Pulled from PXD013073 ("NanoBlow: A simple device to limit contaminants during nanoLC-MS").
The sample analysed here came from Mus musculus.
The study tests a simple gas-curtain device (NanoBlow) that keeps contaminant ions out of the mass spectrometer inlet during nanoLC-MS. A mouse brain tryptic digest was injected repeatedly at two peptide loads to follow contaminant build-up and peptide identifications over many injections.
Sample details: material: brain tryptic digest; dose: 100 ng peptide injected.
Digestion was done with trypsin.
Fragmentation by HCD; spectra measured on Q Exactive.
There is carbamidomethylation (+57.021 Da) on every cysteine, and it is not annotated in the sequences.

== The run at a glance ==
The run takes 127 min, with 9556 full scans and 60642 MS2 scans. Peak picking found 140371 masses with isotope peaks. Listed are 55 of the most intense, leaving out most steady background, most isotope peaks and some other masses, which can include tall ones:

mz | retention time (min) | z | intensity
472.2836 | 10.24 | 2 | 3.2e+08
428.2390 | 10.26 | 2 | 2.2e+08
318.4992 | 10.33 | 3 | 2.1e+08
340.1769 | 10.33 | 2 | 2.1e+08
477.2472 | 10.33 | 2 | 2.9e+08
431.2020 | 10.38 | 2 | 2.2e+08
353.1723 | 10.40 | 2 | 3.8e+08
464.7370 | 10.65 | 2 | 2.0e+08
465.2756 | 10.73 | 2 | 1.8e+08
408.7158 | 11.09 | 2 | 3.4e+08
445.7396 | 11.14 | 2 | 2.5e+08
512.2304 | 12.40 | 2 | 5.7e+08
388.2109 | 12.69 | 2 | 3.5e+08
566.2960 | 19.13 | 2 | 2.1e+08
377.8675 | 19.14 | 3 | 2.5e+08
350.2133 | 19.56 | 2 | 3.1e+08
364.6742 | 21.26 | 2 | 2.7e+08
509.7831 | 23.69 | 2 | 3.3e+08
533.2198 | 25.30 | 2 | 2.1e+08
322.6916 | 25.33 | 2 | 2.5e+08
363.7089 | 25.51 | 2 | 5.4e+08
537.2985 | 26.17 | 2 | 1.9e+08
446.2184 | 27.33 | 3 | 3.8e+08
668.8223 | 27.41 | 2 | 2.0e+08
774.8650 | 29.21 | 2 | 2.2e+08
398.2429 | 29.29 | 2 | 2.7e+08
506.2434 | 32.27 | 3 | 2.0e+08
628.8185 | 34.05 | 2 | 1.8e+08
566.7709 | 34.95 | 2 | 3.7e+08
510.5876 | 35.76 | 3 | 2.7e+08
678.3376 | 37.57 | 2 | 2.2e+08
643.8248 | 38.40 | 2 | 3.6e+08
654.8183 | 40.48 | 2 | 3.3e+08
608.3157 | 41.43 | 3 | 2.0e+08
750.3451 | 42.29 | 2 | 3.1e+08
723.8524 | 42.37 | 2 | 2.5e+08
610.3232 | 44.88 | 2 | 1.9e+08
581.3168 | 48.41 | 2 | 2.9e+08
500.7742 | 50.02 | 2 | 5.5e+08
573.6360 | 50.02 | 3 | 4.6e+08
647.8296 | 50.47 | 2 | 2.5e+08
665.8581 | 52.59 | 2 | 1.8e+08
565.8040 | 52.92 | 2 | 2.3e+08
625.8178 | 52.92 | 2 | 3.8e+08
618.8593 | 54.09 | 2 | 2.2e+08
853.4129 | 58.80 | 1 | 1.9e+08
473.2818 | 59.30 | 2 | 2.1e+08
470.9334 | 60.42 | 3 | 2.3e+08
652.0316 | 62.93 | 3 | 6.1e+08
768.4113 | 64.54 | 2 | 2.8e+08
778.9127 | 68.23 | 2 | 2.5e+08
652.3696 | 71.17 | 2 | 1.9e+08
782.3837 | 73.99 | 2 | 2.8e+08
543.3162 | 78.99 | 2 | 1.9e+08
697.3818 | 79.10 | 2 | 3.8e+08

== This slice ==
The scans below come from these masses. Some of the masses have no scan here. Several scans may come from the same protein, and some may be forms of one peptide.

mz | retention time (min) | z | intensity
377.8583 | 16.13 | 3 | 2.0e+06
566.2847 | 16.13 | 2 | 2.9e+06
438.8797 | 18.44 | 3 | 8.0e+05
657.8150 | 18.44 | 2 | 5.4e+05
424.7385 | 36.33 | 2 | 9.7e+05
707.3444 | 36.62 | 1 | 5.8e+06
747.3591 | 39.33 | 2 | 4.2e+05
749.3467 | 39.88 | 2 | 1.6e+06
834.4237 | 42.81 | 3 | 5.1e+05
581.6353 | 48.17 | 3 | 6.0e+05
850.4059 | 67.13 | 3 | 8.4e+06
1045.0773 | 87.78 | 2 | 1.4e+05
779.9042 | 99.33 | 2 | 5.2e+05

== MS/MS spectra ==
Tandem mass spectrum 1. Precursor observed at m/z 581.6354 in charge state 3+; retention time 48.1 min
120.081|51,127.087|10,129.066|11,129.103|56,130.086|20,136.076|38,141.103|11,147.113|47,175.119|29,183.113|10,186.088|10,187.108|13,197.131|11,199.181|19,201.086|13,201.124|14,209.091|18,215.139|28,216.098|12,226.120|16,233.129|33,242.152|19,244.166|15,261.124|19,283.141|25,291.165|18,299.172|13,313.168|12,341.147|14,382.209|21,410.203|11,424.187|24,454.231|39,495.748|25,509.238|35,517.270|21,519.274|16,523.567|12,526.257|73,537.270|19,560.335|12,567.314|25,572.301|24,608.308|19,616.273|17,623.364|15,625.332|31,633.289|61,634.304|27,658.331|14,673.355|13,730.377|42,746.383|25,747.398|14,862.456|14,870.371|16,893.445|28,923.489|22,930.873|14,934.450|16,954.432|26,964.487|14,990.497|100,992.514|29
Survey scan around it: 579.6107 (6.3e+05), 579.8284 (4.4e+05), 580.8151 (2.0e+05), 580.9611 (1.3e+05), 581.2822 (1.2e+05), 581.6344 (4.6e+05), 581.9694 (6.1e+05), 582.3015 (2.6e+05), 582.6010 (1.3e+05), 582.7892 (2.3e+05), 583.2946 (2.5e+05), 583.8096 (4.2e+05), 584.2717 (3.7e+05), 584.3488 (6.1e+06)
Suggested sequence: DKPANVQPYYLYGSK [99%]
From: Cytoplasmic FMR1-interacting protein 2 (Cyfip2, Q5SQX6)
Ions assigned:
| m/z | ion |
|---|---|
| 990.50 | y(8) |
| 526.26 | b(5) |
| 129.10 | y(1)-H2O |
| 147.11 | y(1) |
| 730.38 | y(6) |
| 454.23 | y(4) |
| 136.08 | imm(Y) |
| 509.24 | b(5)-NH3 |
| 625.33 | b(6) |
| 893.45 | y(7) |
| 495.75 | y(8)^2 |
| 567.31 | y(5) |
| 283.14 | int. PAN |
| 424.19 | int. PYY |
| 382.21 | int. PANV |
| 130.09 | y(1)-NH3 |
| 608.31 | b(6)-NH3 |
| 537.27 | int. PYYL |
| 291.17 | y(3) |
| 226.12 | b(2)-H2O |
| 313.17 | b(6)^2 |

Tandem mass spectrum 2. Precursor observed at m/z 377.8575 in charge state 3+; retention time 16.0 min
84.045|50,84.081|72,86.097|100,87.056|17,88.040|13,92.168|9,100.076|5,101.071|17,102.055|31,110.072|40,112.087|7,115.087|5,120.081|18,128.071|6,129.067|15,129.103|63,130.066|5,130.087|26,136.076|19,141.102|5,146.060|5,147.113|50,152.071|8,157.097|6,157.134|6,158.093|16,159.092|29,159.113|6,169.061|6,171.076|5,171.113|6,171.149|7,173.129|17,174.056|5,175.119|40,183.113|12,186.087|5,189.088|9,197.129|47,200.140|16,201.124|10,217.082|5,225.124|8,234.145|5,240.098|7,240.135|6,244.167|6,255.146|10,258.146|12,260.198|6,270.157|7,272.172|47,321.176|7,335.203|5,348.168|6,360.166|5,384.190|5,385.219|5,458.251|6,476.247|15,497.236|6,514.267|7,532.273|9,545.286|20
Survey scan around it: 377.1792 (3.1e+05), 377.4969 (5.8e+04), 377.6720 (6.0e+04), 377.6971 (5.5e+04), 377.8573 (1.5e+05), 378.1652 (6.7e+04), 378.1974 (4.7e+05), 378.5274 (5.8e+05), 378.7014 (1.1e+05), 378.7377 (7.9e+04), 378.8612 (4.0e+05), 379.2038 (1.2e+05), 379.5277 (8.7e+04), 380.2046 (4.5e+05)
Suggested sequence: KGESGQSWPR [90%]
From: Prostaglandin E synthase 3 (Ptges3, Q9R0Q7)
Ions assigned:
| m/z | ion |
|---|---|
| 84.08 | imm(K-NH3) |
| 84.05 | imm(E-H2O) |
| 272.17 | y(2) |
| 175.12 | y(1) |
| 102.06 | imm(E) |
| 159.09 | imm(W) |
| 545.29 | y(4) |
| 101.07 | imm(Q) |
| 158.09 | y(1)-NH3 |
| 255.15 | y(2)-NH3 |
| 112.09 | imm(R-NH3) |
| 458.25 | y(3) |
| 384.19 | b(4)-H2O |

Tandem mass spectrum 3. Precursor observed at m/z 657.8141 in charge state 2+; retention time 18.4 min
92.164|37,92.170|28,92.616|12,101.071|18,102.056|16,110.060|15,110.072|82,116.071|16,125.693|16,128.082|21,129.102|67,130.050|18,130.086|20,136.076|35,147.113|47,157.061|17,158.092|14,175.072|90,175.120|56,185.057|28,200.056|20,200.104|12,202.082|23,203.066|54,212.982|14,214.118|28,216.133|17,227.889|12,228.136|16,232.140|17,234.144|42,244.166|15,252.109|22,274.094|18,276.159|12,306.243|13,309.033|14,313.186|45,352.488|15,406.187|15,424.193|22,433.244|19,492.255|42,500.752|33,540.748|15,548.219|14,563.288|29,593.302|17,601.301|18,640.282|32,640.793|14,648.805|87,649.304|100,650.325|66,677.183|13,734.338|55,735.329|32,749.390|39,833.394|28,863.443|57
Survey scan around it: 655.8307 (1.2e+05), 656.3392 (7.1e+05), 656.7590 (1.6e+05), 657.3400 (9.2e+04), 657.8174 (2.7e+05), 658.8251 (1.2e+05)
Suggested sequence: EANHNVSAPYGR [99%]
From: Cytoplasmic FMR1-interacting protein 2 (Cyfip2, Q5SQX6) (or a close relative)
Ions assigned:
| m/z | ion |
|---|---|
| 649.30 | parent-NH3^2 |
| 648.81 | parent-H2O^2 |
| 110.07 | imm(H) |
| 650.33 | y(6) |
| 863.44 | y(8) |
| 175.12 | y(1) |
| 492.26 | y(4) |
| 749.39 | y(7) |
| 136.08 | imm(Y) |
| 500.75 | y(9)^2 |
| 563.29 | y(5) |
| 593.30 | y(11)^2 |
| 232.14 | y(2) |
| 102.06 | a(1) |
| 548.22 | b(5)-H2O |
| 158.09 | y(1)-NH3 |

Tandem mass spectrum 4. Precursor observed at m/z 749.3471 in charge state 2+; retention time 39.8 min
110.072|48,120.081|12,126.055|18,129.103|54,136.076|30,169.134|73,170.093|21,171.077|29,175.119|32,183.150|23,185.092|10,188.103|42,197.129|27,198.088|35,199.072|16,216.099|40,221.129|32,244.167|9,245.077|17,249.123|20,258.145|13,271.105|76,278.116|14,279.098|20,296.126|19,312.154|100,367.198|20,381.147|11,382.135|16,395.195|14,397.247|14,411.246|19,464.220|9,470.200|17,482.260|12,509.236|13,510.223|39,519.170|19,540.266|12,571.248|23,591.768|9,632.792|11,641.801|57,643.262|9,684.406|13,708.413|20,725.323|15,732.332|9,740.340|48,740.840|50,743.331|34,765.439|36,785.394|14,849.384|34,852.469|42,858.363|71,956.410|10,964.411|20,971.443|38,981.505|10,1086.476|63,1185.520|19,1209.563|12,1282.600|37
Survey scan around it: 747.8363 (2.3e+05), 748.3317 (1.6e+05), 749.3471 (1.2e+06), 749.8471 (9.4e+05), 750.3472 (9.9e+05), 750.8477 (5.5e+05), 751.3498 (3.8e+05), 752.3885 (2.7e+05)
Suggested sequence: QSPVDIDTATAQHD [99%]
From: Carbonic anhydrase 2 (Ca2, P00920)
Ions assigned:
| m/z | ion |
|---|---|
| 312.15 | int. PVD |
| 271.11 | y(2) |
| 169.13 | int. PV-CO |
| 858.36 | y(8) |
| 1086.48 | y(10) |
| 641.80 | y(12)^2 |
| 740.84 | parent-NH3^2 |
| 740.34 | parent-H2O^2 |
| 110.07 | imm(H) |
| 188.10 | a(2) |
| 216.10 | b(2) |
| 510.22 | b(5)-NH3 |
| 971.44 | y(9) |
| 1282.60 | y(12) |
| 198.09 | b(2)-H2O |
| 743.33 | y(7) |
| 197.13 | int. PV |
| 571.25 | y(5) |
| 296.13 | b(3)-NH3 |
| 470.20 | y(4) |
| 382.14 | y(3)-NH3 |
| 199.07 | b(2)-NH3 |
| 725.32 | y(7)-H2O |
| 395.20 | b(4)-NH3 |
| 509.24 | b(5)-H2O |
| 540.27 | int. PVDID |
| 632.79 | y(12)-H2O^2 |
| 381.15 | y(3)-H2O |
| 185.09 | int. SP |

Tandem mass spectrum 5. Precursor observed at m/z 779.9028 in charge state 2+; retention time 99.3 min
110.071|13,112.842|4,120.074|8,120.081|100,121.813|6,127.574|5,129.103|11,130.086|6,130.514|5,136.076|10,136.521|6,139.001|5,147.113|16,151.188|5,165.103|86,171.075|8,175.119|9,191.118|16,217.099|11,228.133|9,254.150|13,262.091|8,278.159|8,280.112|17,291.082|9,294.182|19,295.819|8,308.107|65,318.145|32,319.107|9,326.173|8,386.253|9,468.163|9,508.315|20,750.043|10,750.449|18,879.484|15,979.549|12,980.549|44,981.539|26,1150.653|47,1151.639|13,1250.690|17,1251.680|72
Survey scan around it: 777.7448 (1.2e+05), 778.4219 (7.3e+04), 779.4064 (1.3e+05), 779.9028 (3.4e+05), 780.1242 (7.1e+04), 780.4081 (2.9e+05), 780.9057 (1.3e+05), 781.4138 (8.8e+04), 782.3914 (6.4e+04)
Suggested sequence: FCTGLTQ[Deamidated]IETLFK [98%]
From: Creatine kinase B-type (Ckb, Q04447)
Ions assigned:
| m/z | ion |
|---|---|
| 120.08 | imm(F) |
| 1251.68 | y(11) |
| 308.11 | b(2) |
| 1150.65 | y(10) |
| 508.32 | y(4) |
| 294.18 | y(2) |
| 750.45 | y(6) |
| 280.11 | a(2) |
| 147.11 | y(1) |
| 879.48 | y(7) |
| 129.10 | y(1)-H2O |
| 319.11 | int. CTG |
| 130.09 | y(1)-NH3 |

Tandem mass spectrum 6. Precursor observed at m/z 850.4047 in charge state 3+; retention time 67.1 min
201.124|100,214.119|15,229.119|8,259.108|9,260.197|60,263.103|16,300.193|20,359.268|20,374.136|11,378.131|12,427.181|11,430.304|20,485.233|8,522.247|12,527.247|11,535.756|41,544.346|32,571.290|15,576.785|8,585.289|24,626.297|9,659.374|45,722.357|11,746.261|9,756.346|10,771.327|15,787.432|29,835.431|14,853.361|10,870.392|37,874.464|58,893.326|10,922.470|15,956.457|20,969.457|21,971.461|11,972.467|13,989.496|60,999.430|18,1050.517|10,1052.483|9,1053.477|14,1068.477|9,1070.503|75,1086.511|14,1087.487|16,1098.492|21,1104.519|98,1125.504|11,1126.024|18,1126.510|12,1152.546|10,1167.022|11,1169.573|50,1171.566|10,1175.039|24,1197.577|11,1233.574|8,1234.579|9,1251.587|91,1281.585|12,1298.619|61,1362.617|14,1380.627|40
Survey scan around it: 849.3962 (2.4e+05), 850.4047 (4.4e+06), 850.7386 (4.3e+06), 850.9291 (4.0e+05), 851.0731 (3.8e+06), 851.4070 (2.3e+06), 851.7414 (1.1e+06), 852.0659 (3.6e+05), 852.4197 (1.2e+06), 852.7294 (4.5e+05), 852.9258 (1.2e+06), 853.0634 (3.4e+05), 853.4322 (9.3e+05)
Suggested sequence: SIVNNGHSFNVEFDDSQDNAVLK [99%]
From: Carbonic anhydrase 2 (Ca2, P00920)
Ions assigned:
| m/z | ion |
|---|---|
| 201.12 | b(2) |
| 1104.52 | y(10) |
| 1251.59 | y(11) |
| 1070.50 | b(10) |
| 1298.62 | b(12) |
| 989.50 | y(9) |
| 260.20 | y(2) |
| 874.46 | y(8) |
| 1169.57 | b(11) |
| 659.37 | y(6) |
| 535.76 | b(10)^2 |
| 1380.63 | y(12) |
| 544.35 | y(5) |
| 787.43 | y(7) |
| 1175.04 | y(21)^2 |
| 300.19 | b(3) |
| 359.27 | y(3) |
| 956.46 | b(9) |
| 430.30 | y(4) |
| 1087.49 | y(10)-NH3 |
| 263.10 | int. FD |
| 214.12 | int. VN |
| 1053.48 | b(10)-NH3 |
| 1362.62 | y(12)-H2O |
| 1086.51 | y(10)-H2O |
| 972.47 | y(9)-NH3 |
| 378.13 | int. FDD |
| 1281.59 | b(12)-NH3 |
| 527.25 | b(10)-NH3^2 |
| 1125.50 | y(20)^2 |
| 722.36 | b(7) |
| 1152.55 | b(11)-NH3 |
| 1234.58 | y(11)-H2O+i |
| 626.30 | y(11)^2 |
| 1068.48 | y(19)^2 |
| 1052.48 | b(10)-H2O |
| 229.12 | int. VE |
| 1233.57 | y(11)-H2O |

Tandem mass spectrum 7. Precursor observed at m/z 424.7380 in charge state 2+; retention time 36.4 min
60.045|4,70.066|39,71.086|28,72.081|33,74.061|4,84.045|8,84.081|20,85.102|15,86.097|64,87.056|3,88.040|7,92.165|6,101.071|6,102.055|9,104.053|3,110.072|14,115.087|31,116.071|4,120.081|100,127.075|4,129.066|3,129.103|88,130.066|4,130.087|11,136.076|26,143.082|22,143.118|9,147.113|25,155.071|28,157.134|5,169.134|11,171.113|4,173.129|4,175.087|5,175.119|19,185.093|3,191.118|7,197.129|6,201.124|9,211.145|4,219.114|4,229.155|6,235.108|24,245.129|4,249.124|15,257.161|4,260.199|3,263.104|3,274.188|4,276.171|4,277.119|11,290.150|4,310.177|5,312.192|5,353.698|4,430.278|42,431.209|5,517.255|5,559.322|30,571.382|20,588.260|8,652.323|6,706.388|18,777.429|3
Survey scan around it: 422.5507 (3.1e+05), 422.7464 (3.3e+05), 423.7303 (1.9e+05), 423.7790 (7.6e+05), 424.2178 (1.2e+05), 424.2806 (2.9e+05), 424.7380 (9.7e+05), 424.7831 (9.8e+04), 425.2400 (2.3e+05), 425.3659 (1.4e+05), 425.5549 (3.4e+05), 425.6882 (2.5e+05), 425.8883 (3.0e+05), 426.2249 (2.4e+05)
Suggested sequence: AAFEGVVR [99%]
From: Metabotropic glutamate receptor 2 (Grm2, Q14BI2)
Ions assigned:
| m/z | ion |
|---|---|
| 120.08 | imm(F) |
| 430.28 | y(4) |
| 72.08 | imm(V) |
| 115.09 | a(2) |
| 559.32 | y(5) |
| 143.08 | b(2) |
| 175.12 | y(1) |
| 706.39 | y(6) |
| 102.06 | imm(E) |
| 84.05 | imm(E-H2O) |
| 353.70 | y(6)^2 |
| 274.19 | y(2) |
| 257.16 | y(2)-NH3 |
| 290.15 | b(3) |
| 777.43 | y(7) |

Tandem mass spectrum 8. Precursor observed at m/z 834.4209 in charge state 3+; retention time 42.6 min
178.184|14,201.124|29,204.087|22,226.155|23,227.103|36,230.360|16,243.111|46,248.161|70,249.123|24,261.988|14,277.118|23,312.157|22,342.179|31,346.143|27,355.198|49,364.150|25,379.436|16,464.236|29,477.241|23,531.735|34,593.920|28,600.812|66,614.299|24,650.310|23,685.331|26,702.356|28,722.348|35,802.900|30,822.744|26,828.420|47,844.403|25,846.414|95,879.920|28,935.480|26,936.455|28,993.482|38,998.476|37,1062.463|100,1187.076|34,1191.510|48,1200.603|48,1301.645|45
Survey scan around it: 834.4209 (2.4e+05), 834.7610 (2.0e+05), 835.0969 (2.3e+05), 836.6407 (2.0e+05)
Suggested sequence: KPYQLIAQ[Deamidated]DNEPEKPVADSETK [55%] or KPYQLIAQDN[Deamidated]EPEKPVADSETK [40%]
From: Excitatory amino acid transporter 1 (Slc1a3, P56564)
Ions assigned under the best match:
| m/z | ion |
|---|---|
| 846.41 | y(8) |
| 248.16 | y(2) |
| 600.81 | y(11)^2 |
| 355.20 | int. PEK |
| 1200.60 | y(11) |
| 828.42 | b(14)^2 |
| 1301.65 | b(11) |
| 227.10 | int. EP |
| 722.35 | y(13)^2 |
| 1187.08 | y(21)^2 |
| 464.24 | y(4) |
| 936.46 | y(17)^2 |
| 879.92 | y(16)^2 |
| 844.40 | y(15)^2 |
| 226.16 | b(2) |
| 650.31 | y(6) |

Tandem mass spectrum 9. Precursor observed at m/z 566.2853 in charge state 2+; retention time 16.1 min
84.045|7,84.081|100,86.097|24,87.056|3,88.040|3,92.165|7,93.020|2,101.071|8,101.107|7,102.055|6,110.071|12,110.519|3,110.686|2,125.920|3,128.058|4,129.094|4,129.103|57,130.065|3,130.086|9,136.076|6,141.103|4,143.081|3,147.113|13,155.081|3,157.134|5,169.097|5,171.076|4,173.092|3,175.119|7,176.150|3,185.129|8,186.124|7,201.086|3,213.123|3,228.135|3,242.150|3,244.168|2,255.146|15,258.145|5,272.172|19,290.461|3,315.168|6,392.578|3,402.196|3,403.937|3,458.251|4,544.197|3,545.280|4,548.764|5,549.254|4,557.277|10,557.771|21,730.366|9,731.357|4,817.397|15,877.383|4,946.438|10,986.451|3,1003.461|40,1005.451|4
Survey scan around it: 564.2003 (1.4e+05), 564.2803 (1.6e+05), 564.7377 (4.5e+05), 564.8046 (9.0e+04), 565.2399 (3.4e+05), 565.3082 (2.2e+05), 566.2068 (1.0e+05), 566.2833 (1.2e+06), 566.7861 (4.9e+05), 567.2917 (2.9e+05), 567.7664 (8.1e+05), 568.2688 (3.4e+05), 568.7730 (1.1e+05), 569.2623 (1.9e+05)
The same neutral mass as scan 2, at another charge and at about the same time. The peaks in common include scan 2's y(1), y(2), y(3) and y(4).
Suggested sequence: KGESGQSWPR [99%]
From: Prostaglandin E synthase 3 (Ptges3, Q9R0Q7)
Ions assigned:
| m/z | ion |
|---|---|
| 84.08 | imm(K-NH3) |
| 1003.46 | y(9) |
| 557.77 | parent-NH3^2 |
| 272.17 | y(2) |
| 817.40 | y(7) |
| 255.15 | y(2)-NH3 |
| 946.44 | y(8) |
| 557.28 | parent-H2O^2 |
| 730.37 | y(6) |
| 101.07 | imm(Q) |
| 84.05 | imm(E-H2O) |
| 186.12 | b(2) |
| 101.11 | a(1) |
| 175.12 | y(1) |
| 315.17 | b(3) |
| 102.06 | imm(E) |
| 169.10 | b(2)-NH3 |
| 458.25 | y(3) |
| 545.28 | y(4) |
| 402.20 | b(4) |

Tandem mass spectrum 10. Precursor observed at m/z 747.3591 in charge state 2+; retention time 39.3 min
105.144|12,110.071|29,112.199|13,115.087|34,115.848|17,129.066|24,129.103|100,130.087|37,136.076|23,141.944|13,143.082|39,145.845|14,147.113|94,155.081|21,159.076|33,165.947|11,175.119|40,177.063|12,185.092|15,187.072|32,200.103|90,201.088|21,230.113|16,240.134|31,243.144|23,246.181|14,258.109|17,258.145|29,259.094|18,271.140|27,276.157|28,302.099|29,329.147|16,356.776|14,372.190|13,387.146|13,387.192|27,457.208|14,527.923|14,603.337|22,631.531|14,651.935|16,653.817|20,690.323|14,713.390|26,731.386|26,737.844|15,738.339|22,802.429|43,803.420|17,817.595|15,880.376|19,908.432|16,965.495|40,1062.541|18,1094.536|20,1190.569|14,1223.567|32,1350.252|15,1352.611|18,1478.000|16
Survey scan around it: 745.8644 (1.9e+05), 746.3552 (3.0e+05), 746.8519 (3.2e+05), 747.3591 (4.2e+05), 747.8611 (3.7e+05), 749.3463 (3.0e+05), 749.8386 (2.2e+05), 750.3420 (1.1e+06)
Suggested sequence: AAGAEEYAQQ[Deamidated]EVVK [90%] or AAGAEEYAQ[Deamidated]QEVVK [5%]
From: 2',3'-cyclic-nucleotide 3'-phosphodiesterase (Cnp, P16330)
Ions assigned under the best match:
| m/z | ion |
|---|---|
| 129.10 | y(1)-H2O |
| 147.11 | y(1) |
| 200.10 | b(3) |
| 802.43 | y(7) |
| 965.50 | y(8) |
| 143.08 | b(2) |
| 130.09 | y(1)-NH3 |
| 115.09 | a(2) |
| 1223.57 | y(10) |
| 271.14 | b(4) |
| 731.39 | y(6) |
| 713.39 | y(6)-H2O |
| 136.08 | imm(Y) |
| 243.14 | a(4) |
| 603.34 | y(5) |
| 1094.54 | y(9) |
| 258.11 | int. GAE |
| 329.15 | int. AQQ[Deamidated] |
| 246.18 | y(2) |

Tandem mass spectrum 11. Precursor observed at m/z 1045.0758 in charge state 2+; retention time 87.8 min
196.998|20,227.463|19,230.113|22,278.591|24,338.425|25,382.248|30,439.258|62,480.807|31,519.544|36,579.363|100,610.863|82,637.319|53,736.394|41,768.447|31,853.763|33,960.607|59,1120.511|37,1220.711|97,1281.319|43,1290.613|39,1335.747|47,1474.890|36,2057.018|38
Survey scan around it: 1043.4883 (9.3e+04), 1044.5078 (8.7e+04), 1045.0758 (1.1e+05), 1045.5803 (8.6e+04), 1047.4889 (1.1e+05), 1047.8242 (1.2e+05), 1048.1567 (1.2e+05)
Suggested sequence: [Gln->pyro-Glu]-QTIIDTVDPYPVGKPPLPR [90%]
From: Rap guanine nucleotide exchange factor 2 (Rapgef2, A0A0A6YWG7)
Ions assigned:
| m/z | ion |
|---|---|
| 579.36 | y(5) |
| 1220.71 | y(11) |
| 610.86 | y(11)^2 |
| 439.26 | b(4) |
| 960.61 | y(9) |
| 637.32 | b(6)-H2O |
| 1335.75 | y(12) |
| 736.39 | b(7)-H2O |
| 768.45 | y(14)^2 |
| 480.81 | y(9)^2 |
| 382.25 | int. PVGK |

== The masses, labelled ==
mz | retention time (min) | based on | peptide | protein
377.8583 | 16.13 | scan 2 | KGESGQSWPR | Ptges3
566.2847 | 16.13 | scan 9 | KGESGQSWPR | Ptges3
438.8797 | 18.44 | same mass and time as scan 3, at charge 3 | EANHNVSAPYGR | Cyfip2 (or a close relative)
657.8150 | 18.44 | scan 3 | EANHNVSAPYGR | Cyfip2 (or a close relative)
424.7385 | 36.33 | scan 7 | AAFEGVVR | Grm2
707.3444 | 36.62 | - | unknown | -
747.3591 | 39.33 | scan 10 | AAGAEEYAQQ[Deamidated]EVVK (site uncertain) | Cnp
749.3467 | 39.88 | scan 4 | QSPVDIDTATAQHD | Ca2
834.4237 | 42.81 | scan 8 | KPYQLIAQ[Deamidated]DNEPEKPVADSETK (site uncertain) | Slc1a3
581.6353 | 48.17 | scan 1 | DKPANVQPYYLYGSK | Cyfip2
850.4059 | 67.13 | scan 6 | SIVNNGHSFNVEFDDSQDNAVLK | Ca2
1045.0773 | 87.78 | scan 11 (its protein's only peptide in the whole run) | [Gln->pyro-Glu]-QTIIDTVDPYPVGKPPLPR | Rapgef2 (rests on one peptide)
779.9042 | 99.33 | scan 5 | FCTGLTQ[Deamidated]IETLFK | Ckb

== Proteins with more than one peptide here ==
- Scans 1 and 3: 2 peptides of Cytoplasmic FMR1-interacting protein 2 (Cyfip2, Q5SQX6). These scans cover residues 826-837 and 877-891 of its 1253 residues. 1 of the peptides could also come from a close relative.
- Scans 4 and 6: 2 peptides of Carbonic anhydrase 2 (Ca2, P00920). These scans cover residues 28-41 and 58-80 of its 260 residues.